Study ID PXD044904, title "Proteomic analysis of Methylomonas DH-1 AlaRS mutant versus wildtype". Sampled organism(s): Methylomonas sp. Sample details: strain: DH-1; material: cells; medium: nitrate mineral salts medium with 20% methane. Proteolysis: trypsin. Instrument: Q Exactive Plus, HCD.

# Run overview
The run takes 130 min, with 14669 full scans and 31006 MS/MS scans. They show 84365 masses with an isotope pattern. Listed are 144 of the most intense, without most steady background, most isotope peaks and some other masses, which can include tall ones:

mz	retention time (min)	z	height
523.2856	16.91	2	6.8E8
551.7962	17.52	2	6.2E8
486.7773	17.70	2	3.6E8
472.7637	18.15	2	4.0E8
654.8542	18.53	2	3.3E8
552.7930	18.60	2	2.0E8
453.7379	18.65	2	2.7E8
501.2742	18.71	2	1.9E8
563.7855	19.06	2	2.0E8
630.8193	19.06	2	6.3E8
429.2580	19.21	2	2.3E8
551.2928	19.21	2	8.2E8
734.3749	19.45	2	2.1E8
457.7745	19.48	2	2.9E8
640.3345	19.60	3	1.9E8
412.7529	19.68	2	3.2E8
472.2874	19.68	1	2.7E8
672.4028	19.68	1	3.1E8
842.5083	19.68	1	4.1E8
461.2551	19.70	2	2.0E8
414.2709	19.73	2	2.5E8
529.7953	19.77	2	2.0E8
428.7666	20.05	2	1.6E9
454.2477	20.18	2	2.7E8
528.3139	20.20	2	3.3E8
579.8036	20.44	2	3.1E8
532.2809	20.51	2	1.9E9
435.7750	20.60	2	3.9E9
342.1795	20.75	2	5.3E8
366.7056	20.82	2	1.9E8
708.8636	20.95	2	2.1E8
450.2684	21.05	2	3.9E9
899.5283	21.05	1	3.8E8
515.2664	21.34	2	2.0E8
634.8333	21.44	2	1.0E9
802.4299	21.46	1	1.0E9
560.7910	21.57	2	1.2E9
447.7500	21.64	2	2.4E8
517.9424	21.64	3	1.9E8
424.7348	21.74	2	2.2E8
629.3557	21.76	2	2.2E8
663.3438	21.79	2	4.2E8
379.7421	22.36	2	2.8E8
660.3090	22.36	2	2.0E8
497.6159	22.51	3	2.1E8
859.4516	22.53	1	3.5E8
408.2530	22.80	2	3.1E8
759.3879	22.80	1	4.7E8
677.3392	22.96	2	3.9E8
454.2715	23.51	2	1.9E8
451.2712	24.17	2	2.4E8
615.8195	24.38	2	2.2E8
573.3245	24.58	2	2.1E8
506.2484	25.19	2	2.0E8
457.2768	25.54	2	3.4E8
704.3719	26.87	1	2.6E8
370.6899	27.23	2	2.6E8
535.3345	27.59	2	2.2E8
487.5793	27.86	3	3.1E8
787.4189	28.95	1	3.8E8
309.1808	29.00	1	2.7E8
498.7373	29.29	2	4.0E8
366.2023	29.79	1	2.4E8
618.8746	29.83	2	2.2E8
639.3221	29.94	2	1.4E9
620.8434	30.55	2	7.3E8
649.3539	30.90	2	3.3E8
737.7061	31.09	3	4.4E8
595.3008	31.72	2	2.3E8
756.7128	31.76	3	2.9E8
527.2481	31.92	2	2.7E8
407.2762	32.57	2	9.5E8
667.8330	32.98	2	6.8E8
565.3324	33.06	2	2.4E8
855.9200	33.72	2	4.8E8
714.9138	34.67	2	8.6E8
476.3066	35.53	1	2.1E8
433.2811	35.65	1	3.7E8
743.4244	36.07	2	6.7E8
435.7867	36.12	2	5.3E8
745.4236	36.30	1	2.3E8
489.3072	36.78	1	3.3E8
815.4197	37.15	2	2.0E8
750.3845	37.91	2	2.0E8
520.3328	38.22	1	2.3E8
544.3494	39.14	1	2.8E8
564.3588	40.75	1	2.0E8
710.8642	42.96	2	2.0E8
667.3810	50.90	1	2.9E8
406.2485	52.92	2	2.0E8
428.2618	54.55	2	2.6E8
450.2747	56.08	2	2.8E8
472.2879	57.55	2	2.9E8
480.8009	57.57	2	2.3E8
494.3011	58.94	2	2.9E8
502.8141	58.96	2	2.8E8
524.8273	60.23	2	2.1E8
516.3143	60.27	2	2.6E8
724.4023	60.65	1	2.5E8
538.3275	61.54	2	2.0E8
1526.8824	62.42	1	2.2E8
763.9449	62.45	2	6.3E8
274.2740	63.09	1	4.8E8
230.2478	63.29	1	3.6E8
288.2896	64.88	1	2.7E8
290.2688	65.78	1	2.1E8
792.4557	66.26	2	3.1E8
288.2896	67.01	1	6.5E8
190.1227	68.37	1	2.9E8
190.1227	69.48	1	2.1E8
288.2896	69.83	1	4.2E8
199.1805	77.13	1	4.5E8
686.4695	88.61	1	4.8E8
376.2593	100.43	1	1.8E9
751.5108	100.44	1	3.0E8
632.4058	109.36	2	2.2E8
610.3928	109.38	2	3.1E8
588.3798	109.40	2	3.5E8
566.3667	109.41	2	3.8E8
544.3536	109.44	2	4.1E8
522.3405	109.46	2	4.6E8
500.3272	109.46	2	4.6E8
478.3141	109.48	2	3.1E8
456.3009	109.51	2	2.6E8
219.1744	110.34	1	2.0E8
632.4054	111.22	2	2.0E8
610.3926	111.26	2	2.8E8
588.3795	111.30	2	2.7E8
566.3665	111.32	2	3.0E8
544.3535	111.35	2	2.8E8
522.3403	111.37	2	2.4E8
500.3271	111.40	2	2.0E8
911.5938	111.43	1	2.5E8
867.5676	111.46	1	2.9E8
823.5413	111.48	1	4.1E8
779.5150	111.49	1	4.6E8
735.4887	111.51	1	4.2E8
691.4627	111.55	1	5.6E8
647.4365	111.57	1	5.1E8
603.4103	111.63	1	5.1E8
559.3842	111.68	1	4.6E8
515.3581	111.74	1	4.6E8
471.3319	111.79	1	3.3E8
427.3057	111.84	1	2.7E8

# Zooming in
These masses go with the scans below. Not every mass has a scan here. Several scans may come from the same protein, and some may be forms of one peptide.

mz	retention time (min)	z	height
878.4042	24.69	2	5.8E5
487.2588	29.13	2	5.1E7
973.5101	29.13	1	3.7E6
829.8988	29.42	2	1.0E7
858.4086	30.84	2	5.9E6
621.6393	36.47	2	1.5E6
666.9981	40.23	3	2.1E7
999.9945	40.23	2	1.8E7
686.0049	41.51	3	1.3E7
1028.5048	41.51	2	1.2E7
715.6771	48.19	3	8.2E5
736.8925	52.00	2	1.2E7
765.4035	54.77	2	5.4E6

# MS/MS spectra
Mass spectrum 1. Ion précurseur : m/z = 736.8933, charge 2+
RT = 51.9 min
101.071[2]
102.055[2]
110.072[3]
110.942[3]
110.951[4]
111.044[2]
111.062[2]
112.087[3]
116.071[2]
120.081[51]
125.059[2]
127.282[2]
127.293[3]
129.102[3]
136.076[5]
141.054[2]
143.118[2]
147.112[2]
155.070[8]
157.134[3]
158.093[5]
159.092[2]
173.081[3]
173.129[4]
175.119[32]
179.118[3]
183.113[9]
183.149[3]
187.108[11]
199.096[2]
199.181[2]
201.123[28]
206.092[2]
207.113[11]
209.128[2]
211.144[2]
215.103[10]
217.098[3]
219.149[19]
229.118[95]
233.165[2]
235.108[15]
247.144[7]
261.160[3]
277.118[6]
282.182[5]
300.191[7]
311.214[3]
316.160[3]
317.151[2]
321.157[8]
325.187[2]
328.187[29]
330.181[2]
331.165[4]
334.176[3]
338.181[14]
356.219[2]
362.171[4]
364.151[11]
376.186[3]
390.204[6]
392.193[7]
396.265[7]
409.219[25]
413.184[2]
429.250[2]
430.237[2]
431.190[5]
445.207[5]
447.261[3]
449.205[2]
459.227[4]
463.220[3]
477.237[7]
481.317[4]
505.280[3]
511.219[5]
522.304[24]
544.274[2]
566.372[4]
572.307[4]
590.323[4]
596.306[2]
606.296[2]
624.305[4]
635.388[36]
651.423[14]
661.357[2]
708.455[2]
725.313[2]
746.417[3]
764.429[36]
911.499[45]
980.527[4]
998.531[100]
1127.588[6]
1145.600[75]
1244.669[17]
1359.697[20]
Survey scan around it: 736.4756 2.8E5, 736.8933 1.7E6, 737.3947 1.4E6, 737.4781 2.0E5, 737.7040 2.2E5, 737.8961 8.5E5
Possible peptides: {"IDVFSFELLAYR": "near certain"}
Labelled peaks: 102.06 [imm E] | 112.09 [imm R-NH3] | 120.08 [imm F] | 136.08 [imm Y] | 158.09 [y1-NH3] | 175.12 [y1] | 187.11 [internal DV-CO] | 201.12 [a2] | 207.11 [internal FS-CO] | 215.10 [internal DV] | 217.10 [internal FS-H2O] | 219.15 [internal VF-CO] | 229.12 [b2] | 235.11 [internal FS] | 247.14 [internal VF] | 277.12 [internal FE] | 300.19 [a3] | 321.16 [y2-NH3] | 328.19 [b3] | 334.18 [internal VFS] | 338.18 [y2] | 356.22 [internal ELL] | 362.17 [internal DVF] | 364.15 [internal SFE] | 390.20 [internal FEL] | 392.19 [y3-NH3] | 409.22 [y3] | 449.21 [internal DVFS] | 477.24 [internal SFEL] | 505.28 [y4-NH3] | 511.22 [internal FSFE] | 522.30 [y4] | 544.27 [b5-H2O] | 635.39 [y5] | 746.42 [y6-H2O] | 764.43 [y6] | 911.50 [y7] | 980.53 [y8-H2O] | 998.53 [y8] | 1127.59 [y9-H2O] | 1145.60 [y9] | 1244.67 [y10] | 1359.70 [y11]

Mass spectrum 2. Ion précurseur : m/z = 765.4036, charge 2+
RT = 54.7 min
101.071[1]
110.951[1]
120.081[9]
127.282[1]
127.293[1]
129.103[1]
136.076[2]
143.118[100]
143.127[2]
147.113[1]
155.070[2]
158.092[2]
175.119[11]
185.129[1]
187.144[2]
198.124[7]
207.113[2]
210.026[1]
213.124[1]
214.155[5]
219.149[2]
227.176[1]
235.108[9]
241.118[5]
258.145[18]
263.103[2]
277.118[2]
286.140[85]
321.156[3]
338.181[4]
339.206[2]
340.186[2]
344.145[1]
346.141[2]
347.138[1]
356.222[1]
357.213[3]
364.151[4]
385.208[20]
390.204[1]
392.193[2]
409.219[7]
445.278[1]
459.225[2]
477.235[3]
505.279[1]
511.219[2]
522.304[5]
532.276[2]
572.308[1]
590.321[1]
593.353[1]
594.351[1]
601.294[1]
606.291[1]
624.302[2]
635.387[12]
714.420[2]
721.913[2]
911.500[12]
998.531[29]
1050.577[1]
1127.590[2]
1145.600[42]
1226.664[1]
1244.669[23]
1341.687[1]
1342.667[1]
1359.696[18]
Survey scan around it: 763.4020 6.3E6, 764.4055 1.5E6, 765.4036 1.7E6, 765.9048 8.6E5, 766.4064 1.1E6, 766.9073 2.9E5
Relative to scan 1, the neutral mass is about 57.02 Da heavier. Shared peaks include that scan's y3, y4, y5, y7, y8, y9, y10 and y11. Shifted by that mass: that scan's b2 to 286.14, b3 to 385.21.
Possible peptides: {"[+57.0215]-IDVFSFELLAYR": "very likely"}
Labelled peaks: 120.08 [imm F] | 136.08 [imm Y] | 143.12 [a1] | 158.09 [y1-NH3] | 175.12 [y1] | 185.13 [internal LA] | 207.11 [internal FS-CO] | 227.18 [internal LL] | 235.11 [internal FS] | 258.15 [a2] | 277.12 [internal FE] | 286.14 [b2] | 321.16 [y2-NH3] | 338.18 [y2] | 346.14 [internal SFE-H2O] | 357.21 [a3] | 364.15 [internal SFE] | 385.21 [b3] | 390.20 [internal FEL] | 392.19 [y3-NH3] | 409.22 [y3] | 477.24 [internal SFEL] | 505.28 [y4-NH3] | 511.22 [internal FSFE] | 522.30 [y4] | 532.28 [b4] | 601.29 [b5-H2O] | 635.39 [y5] | 911.50 [y7] | 998.53 [y8] | 1127.59 [y9-H2O] | 1145.60 [y9] | 1226.66 [y10-H2O] | 1244.67 [y10] | 1341.69 [y11-H2O] | 1342.67 [y11-NH3] | 1359.70 [y11]

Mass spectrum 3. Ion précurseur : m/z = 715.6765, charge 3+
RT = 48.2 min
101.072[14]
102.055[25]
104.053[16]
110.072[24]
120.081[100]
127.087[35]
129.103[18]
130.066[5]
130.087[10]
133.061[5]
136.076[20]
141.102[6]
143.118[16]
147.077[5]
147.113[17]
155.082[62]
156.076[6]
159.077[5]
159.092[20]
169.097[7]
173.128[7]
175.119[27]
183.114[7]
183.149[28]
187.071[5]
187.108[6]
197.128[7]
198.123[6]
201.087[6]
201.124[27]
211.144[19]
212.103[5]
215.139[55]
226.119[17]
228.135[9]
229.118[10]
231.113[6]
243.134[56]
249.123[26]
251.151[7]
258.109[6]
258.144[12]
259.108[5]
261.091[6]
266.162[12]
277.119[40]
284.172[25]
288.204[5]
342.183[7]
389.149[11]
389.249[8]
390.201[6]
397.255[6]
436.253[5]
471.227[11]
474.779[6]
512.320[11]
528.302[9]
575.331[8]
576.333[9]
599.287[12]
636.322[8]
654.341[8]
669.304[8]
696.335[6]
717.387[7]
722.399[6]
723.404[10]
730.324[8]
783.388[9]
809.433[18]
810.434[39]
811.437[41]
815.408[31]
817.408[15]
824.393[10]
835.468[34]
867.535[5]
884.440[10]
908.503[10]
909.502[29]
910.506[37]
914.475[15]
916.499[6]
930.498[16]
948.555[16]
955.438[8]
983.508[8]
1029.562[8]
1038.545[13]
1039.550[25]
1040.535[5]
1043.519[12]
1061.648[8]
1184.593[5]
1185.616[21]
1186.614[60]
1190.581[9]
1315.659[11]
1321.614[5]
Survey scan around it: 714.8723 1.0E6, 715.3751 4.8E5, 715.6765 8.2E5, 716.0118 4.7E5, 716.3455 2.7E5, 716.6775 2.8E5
Possible peptides: {"GPAPIMEQMFEVTGEMLHK": "near certain"}
Labelled peaks: 101.07 [imm Q] | 102.06 [imm E] | 104.05 [imm M] | 110.07 [imm H] | 120.08 [imm F] | 127.09 [a2] | 129.10 [y1-H2O] | 130.09 [y1-NH3] | 147.11 [y1] | 155.08 [b2] | 198.12 [a3] | 226.12 [b3] | 258.14 [internal VTG] | 266.16 [y2-H2O] | 284.17 [y2] | 342.18 [internal PIM] | 389.15 [internal MEQ] | 397.26 [y3] | 436.25 [b5] | 471.23 [internal PIME] | 528.30 [y4] | 599.29 [internal PIMEQ] | 696.34 [b7] | 730.32 [internal PIMEQM] | 815.41 [y7] | 824.39 [b8] | 914.48 [y8] | 955.44 [b9] | 1043.52 [y9] | 1190.58 [y10] | 1321.61 [y11]
Looks chimeric with: KPELDAYLVAESIAQQLEK [z=3] - 654.34 [b6] | 817.41 [b7] | 930.50 [b8] | 1029.56 [b9]

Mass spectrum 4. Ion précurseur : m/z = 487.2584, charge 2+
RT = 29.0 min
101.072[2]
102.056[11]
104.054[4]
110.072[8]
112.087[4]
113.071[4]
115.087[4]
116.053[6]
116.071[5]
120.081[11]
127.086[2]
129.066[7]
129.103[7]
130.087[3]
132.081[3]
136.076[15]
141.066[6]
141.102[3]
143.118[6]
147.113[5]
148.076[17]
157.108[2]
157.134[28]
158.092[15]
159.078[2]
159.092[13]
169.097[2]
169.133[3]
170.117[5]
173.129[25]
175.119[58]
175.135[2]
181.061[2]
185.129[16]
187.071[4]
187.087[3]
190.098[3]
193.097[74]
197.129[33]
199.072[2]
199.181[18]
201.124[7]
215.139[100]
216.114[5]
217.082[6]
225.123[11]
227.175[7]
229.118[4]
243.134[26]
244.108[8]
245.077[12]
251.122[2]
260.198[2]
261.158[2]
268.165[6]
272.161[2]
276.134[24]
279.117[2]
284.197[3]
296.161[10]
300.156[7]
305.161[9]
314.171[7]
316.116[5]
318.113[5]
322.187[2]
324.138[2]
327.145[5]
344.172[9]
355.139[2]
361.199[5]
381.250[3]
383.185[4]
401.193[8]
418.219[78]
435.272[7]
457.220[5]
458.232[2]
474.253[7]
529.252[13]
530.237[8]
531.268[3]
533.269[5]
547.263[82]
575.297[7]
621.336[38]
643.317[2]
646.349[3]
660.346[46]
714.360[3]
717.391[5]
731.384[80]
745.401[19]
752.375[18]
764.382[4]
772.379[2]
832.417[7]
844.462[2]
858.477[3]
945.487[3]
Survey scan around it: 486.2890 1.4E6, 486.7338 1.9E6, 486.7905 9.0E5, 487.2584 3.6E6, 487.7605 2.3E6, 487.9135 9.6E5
Possible peptides: {"ELALEGWR": "near certain"}
Labelled peaks: 102.06 [a1] | 112.09 [imm R-NH3] | 157.11 [y1-H2O] | 157.13 [internal LA-CO] | 158.09 [y1-NH3] | 159.08 [internal EG-CO] | 159.09 [imm W] | 175.12 [y1] | 185.13 [internal LA] | 187.07 [internal EG] | 215.14 [a2] | 216.11 [internal GW-CO] | 225.12 [b2-H2O] | 243.13 [b2] | 244.11 [internal GW] | 296.16 [b3-H2O] | 300.16 [internal LEG] | 314.17 [b3] | 344.17 [y2-NH3] | 361.20 [y2] | 401.19 [y3-NH3] | 418.22 [y3] | 529.25 [y4-H2O] | 530.24 [y4-NH3] | 547.26 [y4] | 643.32 [y5-NH3] | 660.35 [y5] | 714.36 [y6-NH3] | 731.38 [y6] | 844.46 [y7]

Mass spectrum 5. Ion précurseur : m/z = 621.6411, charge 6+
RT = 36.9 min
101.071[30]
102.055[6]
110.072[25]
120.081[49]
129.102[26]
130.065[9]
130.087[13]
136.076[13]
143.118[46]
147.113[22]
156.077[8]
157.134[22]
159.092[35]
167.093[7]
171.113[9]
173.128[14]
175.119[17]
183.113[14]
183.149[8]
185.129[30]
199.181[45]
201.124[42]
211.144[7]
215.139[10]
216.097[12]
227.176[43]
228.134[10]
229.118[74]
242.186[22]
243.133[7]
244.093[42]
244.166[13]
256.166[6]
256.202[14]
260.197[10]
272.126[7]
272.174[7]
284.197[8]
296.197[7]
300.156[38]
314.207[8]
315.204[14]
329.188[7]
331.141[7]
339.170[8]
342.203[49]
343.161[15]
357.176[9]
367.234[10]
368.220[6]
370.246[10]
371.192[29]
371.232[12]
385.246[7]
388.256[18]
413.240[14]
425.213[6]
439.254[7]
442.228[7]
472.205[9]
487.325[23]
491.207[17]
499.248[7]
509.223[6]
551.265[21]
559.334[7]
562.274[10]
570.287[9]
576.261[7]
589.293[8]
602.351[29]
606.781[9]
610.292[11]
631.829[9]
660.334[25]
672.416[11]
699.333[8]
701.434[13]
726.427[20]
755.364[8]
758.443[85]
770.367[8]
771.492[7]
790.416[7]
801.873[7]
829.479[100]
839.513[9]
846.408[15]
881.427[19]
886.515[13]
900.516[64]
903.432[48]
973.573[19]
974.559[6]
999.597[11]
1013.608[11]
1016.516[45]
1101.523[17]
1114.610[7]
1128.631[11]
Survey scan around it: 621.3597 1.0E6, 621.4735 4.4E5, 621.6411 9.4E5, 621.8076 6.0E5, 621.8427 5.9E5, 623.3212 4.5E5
Possible peptides: {"FTHHSSIAPTGTISLSLANNASN[+0.9840]GIEPSFAHHYSR via the M+2 peak": "toss-up", "FTHHSSIAPTGTISLSLANNASNGIEPSFAHHYSR via the M+3 peak": "long shot"}
A deamidated peptide is hard to tell from a heavier isotope of the unmodified one.
Labelled peaks (first sequence): 102.06 [imm E] | 110.07 [imm H] | 120.08 [imm F] | 136.08 [imm Y] | 175.12 [y1] | 425.21 [y3] | 551.27 [y9 2+] | 562.27 [y4] | 606.78 [y10-H2O 2+] | 610.29 [b12-H2O 2+] | 699.33 [y5] | 770.37 [y6] | 801.87 [y14 2+] | 881.43 [b8] | 1016.52 [b20-H2O 2+] | 1101.52 [y9]

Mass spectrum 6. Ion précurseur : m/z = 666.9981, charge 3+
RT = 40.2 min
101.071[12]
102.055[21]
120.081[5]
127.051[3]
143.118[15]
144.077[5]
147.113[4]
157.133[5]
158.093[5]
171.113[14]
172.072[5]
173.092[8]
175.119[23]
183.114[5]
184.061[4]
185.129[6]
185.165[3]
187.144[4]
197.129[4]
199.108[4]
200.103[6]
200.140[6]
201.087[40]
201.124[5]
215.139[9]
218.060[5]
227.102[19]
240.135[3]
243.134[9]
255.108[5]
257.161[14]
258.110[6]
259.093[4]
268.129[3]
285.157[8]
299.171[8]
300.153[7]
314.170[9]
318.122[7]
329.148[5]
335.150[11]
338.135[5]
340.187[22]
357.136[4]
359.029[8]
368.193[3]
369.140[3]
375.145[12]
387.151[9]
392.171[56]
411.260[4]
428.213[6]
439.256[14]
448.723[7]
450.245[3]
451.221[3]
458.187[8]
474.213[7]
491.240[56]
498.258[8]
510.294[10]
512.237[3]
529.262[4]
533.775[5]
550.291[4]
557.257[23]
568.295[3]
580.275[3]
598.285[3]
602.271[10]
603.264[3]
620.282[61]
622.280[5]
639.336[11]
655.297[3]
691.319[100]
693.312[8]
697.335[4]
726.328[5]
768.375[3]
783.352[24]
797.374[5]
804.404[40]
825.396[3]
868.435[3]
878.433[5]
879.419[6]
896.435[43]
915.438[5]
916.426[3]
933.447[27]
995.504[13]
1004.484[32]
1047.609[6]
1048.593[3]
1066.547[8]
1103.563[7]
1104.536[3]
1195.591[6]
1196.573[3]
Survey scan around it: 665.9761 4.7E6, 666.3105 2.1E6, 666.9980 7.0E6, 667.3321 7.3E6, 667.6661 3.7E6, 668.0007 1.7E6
Possible peptides: {"VAQEEPELVAELAEVGC[+57.0215]R": "near certain"}
Labelled peaks: 101.07 [imm Q] | 102.06 [imm E] | 143.12 [a2] | 157.13 [internal LA-CO] | 158.09 [y1-NH3] | 171.11 [b2] | 173.09 [internal AE-CO] | 175.12 [y1] | 185.13 [internal LA] | 199.11 [internal EP-CO] | 200.10 [internal AQ] | 201.09 [internal AE] | 215.14 [internal EL-CO] | 218.06 [internal GC[+57.0215]] | 227.10 [internal EP] | 243.13 [internal EL] | 258.11 [internal QE] | 259.09 [internal EE] | 299.17 [b3] | 314.17 [internal AEL] | 318.12 [y2-NH3] | 329.15 [internal AQE] | 335.15 [y2] | 340.19 [internal PEL] | 369.14 [internal QEE-H2O] | 375.15 [y3-NH3] | 387.15 [internal QEE] | 392.17 [y3] | 428.21 [b4] | 439.26 [internal PELV] | 458.19 [internal AQEE] | 474.21 [y4-NH3] | 491.24 [y4] | 510.29 [internal PELVA] | 529.26 [a5] | 557.26 [b5] | 602.27 [y5-H2O] | 620.28 [y5] | 639.34 [internal PELVAE] | 691.32 [y6] | 783.35 [b7] | 804.40 [y7] | 878.43 [b8-H2O] | 896.44 [b8] | 915.44 [y8-H2O] | 916.43 [y8-NH3] | 933.45 [y8] | 995.50 [b9] | 1004.48 [y9] | 1066.55 [b10] | 1195.59 [b11]

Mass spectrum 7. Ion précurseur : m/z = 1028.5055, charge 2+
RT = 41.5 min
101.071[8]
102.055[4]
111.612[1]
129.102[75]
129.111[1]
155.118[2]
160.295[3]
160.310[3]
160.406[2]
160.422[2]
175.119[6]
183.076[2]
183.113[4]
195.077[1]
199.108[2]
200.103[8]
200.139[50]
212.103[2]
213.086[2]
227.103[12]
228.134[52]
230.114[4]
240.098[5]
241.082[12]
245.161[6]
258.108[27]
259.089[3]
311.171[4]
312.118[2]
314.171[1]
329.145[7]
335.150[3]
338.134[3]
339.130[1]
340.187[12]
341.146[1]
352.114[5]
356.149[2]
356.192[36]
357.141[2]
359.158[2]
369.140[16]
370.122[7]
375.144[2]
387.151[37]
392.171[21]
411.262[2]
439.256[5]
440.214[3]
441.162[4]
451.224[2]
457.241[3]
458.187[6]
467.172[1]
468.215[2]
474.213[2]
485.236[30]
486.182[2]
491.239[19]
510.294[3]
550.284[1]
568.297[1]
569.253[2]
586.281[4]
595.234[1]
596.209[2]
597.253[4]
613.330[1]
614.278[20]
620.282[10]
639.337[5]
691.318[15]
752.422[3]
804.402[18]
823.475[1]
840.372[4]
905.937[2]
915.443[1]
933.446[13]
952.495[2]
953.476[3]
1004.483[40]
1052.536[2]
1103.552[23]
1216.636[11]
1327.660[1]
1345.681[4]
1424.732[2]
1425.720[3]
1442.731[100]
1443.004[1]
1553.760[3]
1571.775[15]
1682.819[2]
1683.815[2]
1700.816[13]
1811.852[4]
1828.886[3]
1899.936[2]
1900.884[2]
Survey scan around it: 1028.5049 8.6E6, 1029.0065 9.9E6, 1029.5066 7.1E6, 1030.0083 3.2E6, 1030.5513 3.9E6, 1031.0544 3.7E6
Compared with scan 6, this peptide measures about 57.02 Da heavier. The peaks in common include scan 6's y2, y3, y4, y5, y6, y7, y8 and y9. Shifted by that mass: scan 6's b2 to 228.13, b3 to 356.19, b4 to 485.24, b5 to 614.28, b7 to 840.37.
Possible peptides: {"[+57.0215]-VAQEEPELVAELAEVGC[+57.0215]R": "likely"}
Labelled peaks: 101.07 [imm Q] | 102.06 [imm E] | 129.10 [a1] | 175.12 [y1] | 199.11 [internal EP-CO] | 200.10 [internal AQ] | 200.14 [a2] | 227.10 [internal EP] | 228.13 [b2] | 230.11 [internal QE-CO] | 240.10 [internal QE-H2O] | 258.11 [internal QE] | 314.17 [internal AEL] | 329.15 [internal AQE] | 335.15 [y2] | 340.19 [internal PEL] | 356.19 [b3] | 369.14 [internal QEE-H2O] | 375.14 [y3-NH3] | 387.15 [internal QEE] | 392.17 [y3] | 439.26 [internal PELV] | 457.24 [a4] | 458.19 [internal AQEE] | 474.21 [y4-NH3] | 485.24 [b4] | 491.24 [y4] | 510.29 [internal PELVA] | 586.28 [a5] | 597.25 [b5-NH3] | 614.28 [b5] | 620.28 [y5] | 639.34 [internal PELVAE] | 691.32 [y6] | 804.40 [y7] | 840.37 [b7] | 905.94 [y16-H2O 2+] | 915.44 [y8-H2O] | 933.45 [y8] | 1004.48 [y9] | 1103.55 [y10] | 1216.64 [y11] | 1327.66 [y12-H2O] | 1345.68 [y12] | 1424.73 [y13-H2O] | 1442.73 [y13] | 1553.76 [y14-H2O] | 1571.78 [y14] | 1682.82 [y15-H2O] | 1683.82 [y15-H2O isotope] | 1700.82 [y15] | 1811.85 [y16-NH3] | 1828.89 [y16]

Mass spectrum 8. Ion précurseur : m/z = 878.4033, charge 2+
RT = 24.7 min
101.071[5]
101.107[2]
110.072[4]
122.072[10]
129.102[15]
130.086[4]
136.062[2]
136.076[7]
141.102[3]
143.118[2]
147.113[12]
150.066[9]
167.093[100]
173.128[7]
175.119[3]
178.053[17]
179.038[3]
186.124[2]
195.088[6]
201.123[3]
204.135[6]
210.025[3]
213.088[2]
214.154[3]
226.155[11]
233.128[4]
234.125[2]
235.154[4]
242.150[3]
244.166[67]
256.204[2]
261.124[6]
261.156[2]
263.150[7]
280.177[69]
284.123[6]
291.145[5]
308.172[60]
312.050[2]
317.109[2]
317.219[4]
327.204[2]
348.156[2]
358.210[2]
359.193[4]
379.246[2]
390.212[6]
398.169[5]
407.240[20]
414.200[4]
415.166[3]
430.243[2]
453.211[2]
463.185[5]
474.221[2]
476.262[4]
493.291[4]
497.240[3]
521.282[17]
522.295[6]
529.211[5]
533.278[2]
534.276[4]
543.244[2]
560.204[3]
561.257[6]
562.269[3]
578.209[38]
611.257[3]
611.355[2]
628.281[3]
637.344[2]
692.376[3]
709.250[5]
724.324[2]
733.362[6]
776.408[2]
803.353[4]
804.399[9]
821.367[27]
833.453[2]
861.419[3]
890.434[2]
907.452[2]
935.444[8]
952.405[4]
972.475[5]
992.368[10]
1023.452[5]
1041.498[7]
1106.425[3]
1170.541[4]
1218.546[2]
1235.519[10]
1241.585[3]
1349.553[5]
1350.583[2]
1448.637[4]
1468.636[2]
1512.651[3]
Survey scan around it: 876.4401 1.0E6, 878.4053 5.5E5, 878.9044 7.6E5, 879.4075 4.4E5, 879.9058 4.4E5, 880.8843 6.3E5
Possible peptides: {"[+43.0058]-HLVNPEAMPYSDDPK": "long shot"}
Labelled peaks: 101.11 [imm K] | 110.07 [imm H] | 129.10 [y1-H2O] | 130.09 [y1-NH3] | 136.08 [imm Y] | 147.11 [y1] | 226.16 [y2-H2O] | 244.17 [y2] | 327.20 [internal LVN] | 348.16 [internal PYS] | 359.19 [y3] | 463.19 [internal PYSD] | 474.22 [y4] | 543.24 [y5-H2O] | 561.26 [y5] | 578.21 [internal PYSDD] | 724.32 [y6] | 733.36 [b6] | 776.41 [a7] | 803.35 [y7-H2O] | 804.40 [b7] | 821.37 [y7] | 907.45 [a8] | 935.44 [b8] | 952.41 [y8] | 1023.45 [y9] | 1512.65 [b13]

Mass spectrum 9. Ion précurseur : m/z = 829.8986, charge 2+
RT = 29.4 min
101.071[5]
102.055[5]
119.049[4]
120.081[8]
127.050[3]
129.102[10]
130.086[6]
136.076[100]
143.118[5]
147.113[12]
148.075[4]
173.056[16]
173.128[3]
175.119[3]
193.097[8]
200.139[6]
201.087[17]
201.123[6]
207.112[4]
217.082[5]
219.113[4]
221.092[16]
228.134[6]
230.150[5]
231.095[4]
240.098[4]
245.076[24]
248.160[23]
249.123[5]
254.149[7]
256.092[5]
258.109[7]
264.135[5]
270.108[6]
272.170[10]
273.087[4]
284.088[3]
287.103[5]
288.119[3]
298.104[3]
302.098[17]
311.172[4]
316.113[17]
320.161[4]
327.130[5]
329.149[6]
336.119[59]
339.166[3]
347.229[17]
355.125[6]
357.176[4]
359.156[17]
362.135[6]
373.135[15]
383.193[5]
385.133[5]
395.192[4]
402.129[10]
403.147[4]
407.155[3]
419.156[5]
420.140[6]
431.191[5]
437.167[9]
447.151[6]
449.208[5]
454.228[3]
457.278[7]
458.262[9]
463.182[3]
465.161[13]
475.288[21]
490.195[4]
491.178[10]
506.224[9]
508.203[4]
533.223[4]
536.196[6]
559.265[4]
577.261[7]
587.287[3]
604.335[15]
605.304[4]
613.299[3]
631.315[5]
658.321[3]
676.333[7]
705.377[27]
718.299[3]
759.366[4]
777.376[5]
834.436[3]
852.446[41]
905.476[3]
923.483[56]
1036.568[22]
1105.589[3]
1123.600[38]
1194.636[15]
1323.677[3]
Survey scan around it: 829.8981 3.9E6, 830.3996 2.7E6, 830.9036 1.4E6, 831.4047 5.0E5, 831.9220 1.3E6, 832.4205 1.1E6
Possible peptides: {"YGDEASLAFTEQVTK": "near certain"}
Labelled peaks: 101.07 [imm Q] | 102.06 [imm E] | 120.08 [imm F] | 129.10 [y1-H2O] | 130.09 [y1-NH3] | 136.08 [imm Y] | 147.11 [y1] | 173.06 [internal GD] | 173.13 [internal SL-CO] | 193.10 [a2] | 200.14 [internal QV-CO] | 201.09 [internal EA] | 201.12 [internal SL] | 217.08 [internal DE-CO] | 219.11 [internal AF] | 221.09 [b2] | 228.13 [internal QV] | 230.15 [y2-H2O] | 240.10 [internal EQ-H2O] | 245.08 [internal DE] | 248.16 [y2] | 249.12 [internal FT] | 258.11 [internal EQ] | 270.11 [internal EAS-H2O] | 284.09 [internal GDE-H2O] | 288.12 [internal EAS] | 298.10 [internal DEA-H2O] | 302.10 [internal GDE] | 316.11 [internal DEA] | 320.16 [internal AFT] | 336.12 [b3] | 339.17 [internal EQV-H2O] | 347.23 [y3] | 357.18 [internal EQV] | 359.16 [internal TEQ] | 373.14 [internal GDEA] | 403.15 [internal DEAS] | 437.17 [a4] | 447.15 [b4-H2O] | 457.28 [y4-H2O] | 458.26 [y4-NH3] | 465.16 [b4] | 475.29 [y4] | 506.22 [internal FTEQ] | 508.20 [a5] | 536.20 [b5] | 604.34 [y5] | 705.38 [y6] | 718.30 [b7-H2O] | 834.44 [y7-H2O] | 852.45 [y7] | 905.48 [y8-H2O] | 923.48 [y8] | 1036.57 [y9] | 1105.59 [y10-H2O] | 1123.60 [y10] | 1194.64 [y11] | 1323.68 [y12]

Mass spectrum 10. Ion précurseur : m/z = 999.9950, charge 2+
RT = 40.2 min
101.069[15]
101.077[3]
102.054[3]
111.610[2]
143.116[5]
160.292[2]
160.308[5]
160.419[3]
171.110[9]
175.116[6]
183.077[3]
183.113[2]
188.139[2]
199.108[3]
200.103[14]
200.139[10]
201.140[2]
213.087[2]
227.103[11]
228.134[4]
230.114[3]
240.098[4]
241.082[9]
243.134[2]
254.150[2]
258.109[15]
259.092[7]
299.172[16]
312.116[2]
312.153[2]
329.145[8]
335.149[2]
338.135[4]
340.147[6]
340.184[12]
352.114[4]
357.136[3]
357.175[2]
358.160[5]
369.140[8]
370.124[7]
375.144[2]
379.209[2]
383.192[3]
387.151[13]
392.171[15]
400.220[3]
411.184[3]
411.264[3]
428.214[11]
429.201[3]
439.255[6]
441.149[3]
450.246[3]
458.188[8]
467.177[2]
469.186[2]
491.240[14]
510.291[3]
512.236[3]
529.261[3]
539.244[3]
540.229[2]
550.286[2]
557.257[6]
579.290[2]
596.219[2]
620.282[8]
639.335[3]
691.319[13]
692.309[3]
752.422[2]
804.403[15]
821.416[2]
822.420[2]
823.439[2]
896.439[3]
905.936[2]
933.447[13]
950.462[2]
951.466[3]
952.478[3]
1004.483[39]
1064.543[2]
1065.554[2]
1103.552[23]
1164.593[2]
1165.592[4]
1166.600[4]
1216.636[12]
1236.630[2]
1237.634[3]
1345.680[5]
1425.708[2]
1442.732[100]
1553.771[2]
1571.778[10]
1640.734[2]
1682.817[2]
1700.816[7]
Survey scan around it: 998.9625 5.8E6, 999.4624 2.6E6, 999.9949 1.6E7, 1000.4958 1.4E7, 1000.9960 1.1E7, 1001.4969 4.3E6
The same neutral mass as scan 6, in a different charge state and at about the same time. Shared peaks include scan 6's y2, y3, y4, y5, y6, y7, y8 and y9.
Possible peptides: {"VAQEEPELVAELAEVGC[+57.0215]R": "near certain"}
Labelled peaks: 102.05 [imm E] | 143.12 [a2] | 171.11 [b2] | 175.12 [y1] | 199.11 [internal EP-CO] | 200.10 [internal AQ] | 227.10 [internal EP] | 230.11 [internal QE-CO] | 240.10 [internal QE-H2O] | 241.08 [internal EE-H2O] | 243.13 [internal EL] | 258.11 [internal QE] | 259.09 [internal EE] | 299.17 [b3] | 329.15 [internal AQE] | 335.15 [y2] | 340.18 [internal PEL] | 357.18 [internal AEVG] | 369.14 [internal QEE-H2O] | 375.14 [y3-NH3] | 387.15 [internal QEE] | 392.17 [y3] | 400.22 [a4] | 411.18 [b4-NH3] | 428.21 [b4] | 439.26 [internal PELV] | 458.19 [internal AQEE] | 491.24 [y4] | 510.29 [internal PELVA] | 529.26 [a5] | 539.24 [b5-H2O] | 540.23 [b5-NH3] | 557.26 [b5] | 620.28 [y5] | 639.34 [internal PELVAE] | 691.32 [y6] | 804.40 [y7] | 896.44 [b8] | 905.94 [y16-H2O 2+] | 933.45 [y8] | 950.46 [y17 2+] | 1004.48 [y9] | 1103.55 [y10] | 1216.64 [y11] | 1345.68 [y12] | 1425.71 [y13-NH3] | 1442.73 [y13] | 1553.77 [y14-H2O] | 1571.78 [y14] | 1682.82 [y15-H2O] | 1700.82 [y15]

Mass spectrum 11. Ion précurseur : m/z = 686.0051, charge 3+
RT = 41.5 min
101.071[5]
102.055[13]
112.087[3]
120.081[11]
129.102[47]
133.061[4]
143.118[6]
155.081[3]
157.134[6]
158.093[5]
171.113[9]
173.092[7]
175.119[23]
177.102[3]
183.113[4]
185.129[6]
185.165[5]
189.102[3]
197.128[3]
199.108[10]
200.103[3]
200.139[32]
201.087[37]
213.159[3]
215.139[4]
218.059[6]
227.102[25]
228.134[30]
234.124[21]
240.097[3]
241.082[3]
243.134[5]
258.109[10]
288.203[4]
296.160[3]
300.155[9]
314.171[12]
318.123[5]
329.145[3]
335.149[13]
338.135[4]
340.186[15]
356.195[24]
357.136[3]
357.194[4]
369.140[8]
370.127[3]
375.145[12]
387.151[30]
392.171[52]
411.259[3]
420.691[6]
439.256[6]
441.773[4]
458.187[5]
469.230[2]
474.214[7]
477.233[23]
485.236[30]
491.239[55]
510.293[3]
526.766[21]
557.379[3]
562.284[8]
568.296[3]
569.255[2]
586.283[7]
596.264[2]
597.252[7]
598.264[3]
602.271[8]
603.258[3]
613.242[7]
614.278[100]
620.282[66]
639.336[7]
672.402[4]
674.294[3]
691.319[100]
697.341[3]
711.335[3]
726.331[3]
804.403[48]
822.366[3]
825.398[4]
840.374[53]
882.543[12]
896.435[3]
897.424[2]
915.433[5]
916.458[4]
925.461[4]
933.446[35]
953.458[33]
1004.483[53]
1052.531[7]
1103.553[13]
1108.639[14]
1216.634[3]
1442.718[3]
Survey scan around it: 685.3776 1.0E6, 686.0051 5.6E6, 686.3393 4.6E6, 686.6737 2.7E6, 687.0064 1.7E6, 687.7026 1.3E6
Compared with scan 10, this peptide measures about 57.02 Da heavier. The peaks in common include scan 10's y5, y6, y7, y8, y9, y10, y11 and y13. Moved by the same mass: scan 10's b2 to 228.13, b3 to 356.20, b4 to 485.24, b5 to 614.28, b8 to 953.46.
Possible peptides: {"[+57.0215]-VAQEEPELVAELAEVGC[+57.0215]R": "likely"}
Labelled peaks: 101.07 [imm Q] | 102.06 [imm E] | 112.09 [imm R-NH3] | 129.10 [a1] | 143.12 [internal VA-CO] | 157.13 [internal LA-CO] | 158.09 [y1-NH3] | 171.11 [internal VA] | 173.09 [internal AE-CO] | 175.12 [y1] | 185.13 [internal LA] | 185.17 [internal LV-CO] | 199.11 [internal EP-CO] | 200.10 [internal AQ] | 200.14 [a2] | 201.09 [internal AE] | 213.16 [internal LV] | 215.14 [internal EL-CO] | 218.06 [internal GC[+57.0215]] | 227.10 [internal EP] | 228.13 [b2] | 240.10 [internal QE-H2O] | 243.13 [internal EL] | 258.11 [internal QE] | 296.16 [internal AEL-H2O] | 300.16 [internal VAE] | 314.17 [internal AEL] | 318.12 [y2-NH3] | 329.15 [internal AQE] | 335.15 [y2] | 340.19 [internal PEL] | 356.20 [b3] | 369.14 [internal QEE-H2O] | 375.15 [y3-NH3] | 387.15 [internal QEE] | 392.17 [y3] | 439.26 [internal PELV] | 458.19 [internal AQEE] | 469.23 [internal EPEL] | 474.21 [y4-NH3] | 485.24 [b4] | 491.24 [y4] | 510.29 [internal PELVA] | 586.28 [a5] | 596.26 [b5-H2O] | 597.25 [b5-NH3] | 602.27 [y5-H2O] | 603.26 [y5-NH3] | 614.28 [b5] | 620.28 [y5] | 639.34 [internal PELVAE] | 674.29 [y6-NH3] | 691.32 [y6] | 711.34 [b6] | 804.40 [y7] | 822.37 [b7-H2O] | 840.37 [b7] | 915.43 [y8-H2O] | 925.46 [a8] | 933.45 [y8] | 953.46 [b8] | 1004.48 [y9] | 1052.53 [b9] | 1103.55 [y10] | 1216.63 [y11] | 1442.72 [y13]

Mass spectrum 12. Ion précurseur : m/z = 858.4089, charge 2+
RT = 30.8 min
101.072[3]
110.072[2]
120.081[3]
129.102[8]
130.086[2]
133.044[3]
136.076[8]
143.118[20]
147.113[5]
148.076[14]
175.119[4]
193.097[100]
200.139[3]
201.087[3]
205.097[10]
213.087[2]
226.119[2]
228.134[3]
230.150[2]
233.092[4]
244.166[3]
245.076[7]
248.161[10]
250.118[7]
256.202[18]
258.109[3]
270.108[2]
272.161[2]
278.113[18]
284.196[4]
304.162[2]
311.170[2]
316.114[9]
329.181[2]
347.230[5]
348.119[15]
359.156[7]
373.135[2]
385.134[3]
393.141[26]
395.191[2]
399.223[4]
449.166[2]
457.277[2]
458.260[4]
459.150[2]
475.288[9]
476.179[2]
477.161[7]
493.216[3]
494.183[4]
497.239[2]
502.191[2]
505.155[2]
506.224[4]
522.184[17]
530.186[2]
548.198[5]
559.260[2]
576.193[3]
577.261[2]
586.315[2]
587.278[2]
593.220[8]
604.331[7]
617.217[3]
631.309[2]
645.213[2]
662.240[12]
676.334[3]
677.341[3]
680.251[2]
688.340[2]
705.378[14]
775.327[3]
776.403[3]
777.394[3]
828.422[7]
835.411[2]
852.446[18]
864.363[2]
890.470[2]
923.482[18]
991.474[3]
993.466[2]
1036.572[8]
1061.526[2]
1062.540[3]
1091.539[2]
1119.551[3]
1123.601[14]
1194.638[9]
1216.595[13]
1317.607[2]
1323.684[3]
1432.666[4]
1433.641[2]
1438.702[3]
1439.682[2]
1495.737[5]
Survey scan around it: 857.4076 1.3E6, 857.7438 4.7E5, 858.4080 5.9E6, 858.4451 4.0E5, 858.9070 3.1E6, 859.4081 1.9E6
Against scan 9, this peptide measures about 57.02 Da heavier. Recurring here: that scan's y5, y6, y7, y8, y9, y10, y11 and y12. Moved by the same mass: that scan's b2 to 278.11, b3 to 393.14, b4 to 522.18, b5 to 593.22.
Possible peptides: {"[+57.0215]-YGDEASLAFTEQVTK": "likely"}
Labelled peaks: 101.07 [imm Q] | 120.08 [imm F] | 129.10 [y1-H2O] | 130.09 [y1-NH3] | 136.08 [imm Y] | 147.11 [y1] | 193.10 [a1] | 200.14 [internal QV-CO] | 201.09 [internal EA] | 228.13 [internal QV] | 230.15 [y2-H2O] | 245.08 [internal DE] | 248.16 [y2] | 250.12 [a2] | 258.11 [internal EQ] | 272.16 [internal ASL] | 278.11 [b2] | 311.17 [internal QVT-H2O] | 316.11 [internal DEA] | 329.18 [internal QVT] | 347.23 [y3] | 359.16 [internal TEQ] | 373.14 [internal GDEA] | 393.14 [b3] | 457.28 [y4-H2O] | 458.26 [y4-NH3] | 475.29 [y4] | 506.22 [internal FTEQ] | 522.18 [b4] | 586.32 [y5-H2O] | 593.22 [b5] | 604.33 [y5] | 662.24 [b6-H2O] | 680.25 [b6] | 705.38 [y6] | 775.33 [b7-H2O] | 852.45 [y7] | 923.48 [y8] | 1036.57 [y9] | 1123.60 [y10] | 1194.64 [y11] | 1323.68 [y12] | 1438.70 [y13] | 1495.74 [y14]

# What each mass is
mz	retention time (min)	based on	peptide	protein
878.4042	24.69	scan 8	[+43.0058]-HLVNPEAMPYSDDPK (only a guess)	Vitamin B12-dependent ribonucleotide reductase (A0A291IHY7), if the peptide is right
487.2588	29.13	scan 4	ELALEGWR	Vitamin B12-dependent ribonucleotide reductase (A0A291IHY7)
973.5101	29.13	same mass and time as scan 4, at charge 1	ELALEGWR	Vitamin B12-dependent ribonucleotide reductase (A0A291IHY7)
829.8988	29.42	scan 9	YGDEASLAFTEQVTK	Vitamin B12-dependent ribonucleotide reductase (A0A291IHY7)
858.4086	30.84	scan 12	[+57.0215]-YGDEASLAFTEQVTK (uncertain)	Vitamin B12-dependent ribonucleotide reductase (A0A291IHY7), if the peptide is right
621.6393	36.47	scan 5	FTHHSSIAPTGTISLSLANNASN[+0.9840]GIEPSFAHHYSR via the M+2 peak (only a guess)	Vitamin B12-dependent ribonucleotide reductase (A0A291IHY7), if the peptide is right
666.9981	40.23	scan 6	VAQEEPELVAELAEVGC[+57.0215]R	Vitamin B12-dependent ribonucleotide reductase (A0A291IHY7)
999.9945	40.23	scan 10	VAQEEPELVAELAEVGC[+57.0215]R	Vitamin B12-dependent ribonucleotide reductase (A0A291IHY7)
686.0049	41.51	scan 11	[+57.0215]-VAQEEPELVAELAEVGC[+57.0215]R (uncertain)	Vitamin B12-dependent ribonucleotide reductase (A0A291IHY7), if the peptide is right
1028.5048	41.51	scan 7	[+57.0215]-VAQEEPELVAELAEVGC[+57.0215]R (uncertain)	Vitamin B12-dependent ribonucleotide reductase (A0A291IHY7), if the peptide is right
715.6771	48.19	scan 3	GPAPIMEQMFEVTGEMLHK	Vitamin B12-dependent ribonucleotide reductase (A0A291IHY7)
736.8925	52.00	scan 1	IDVFSFELLAYR	Vitamin B12-dependent ribonucleotide reductase (A0A291IHY7)
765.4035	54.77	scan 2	[+57.0215]-IDVFSFELLAYR	Vitamin B12-dependent ribonucleotide reductase (A0A291IHY7)

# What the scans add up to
- Scans 1, 2, 3, 4, 6, 9 and 10: 5 peptides of Vitamin B12-dependent ribonucleotide reductase (A1356_12790, A0A291IHY7, Methylomonas koyamae). These scans cover residues 414-436, 446-464, 495-512 and 560-571 of its 716 residues. Scans 5, 7, 8, 11 and 12 may belong here too.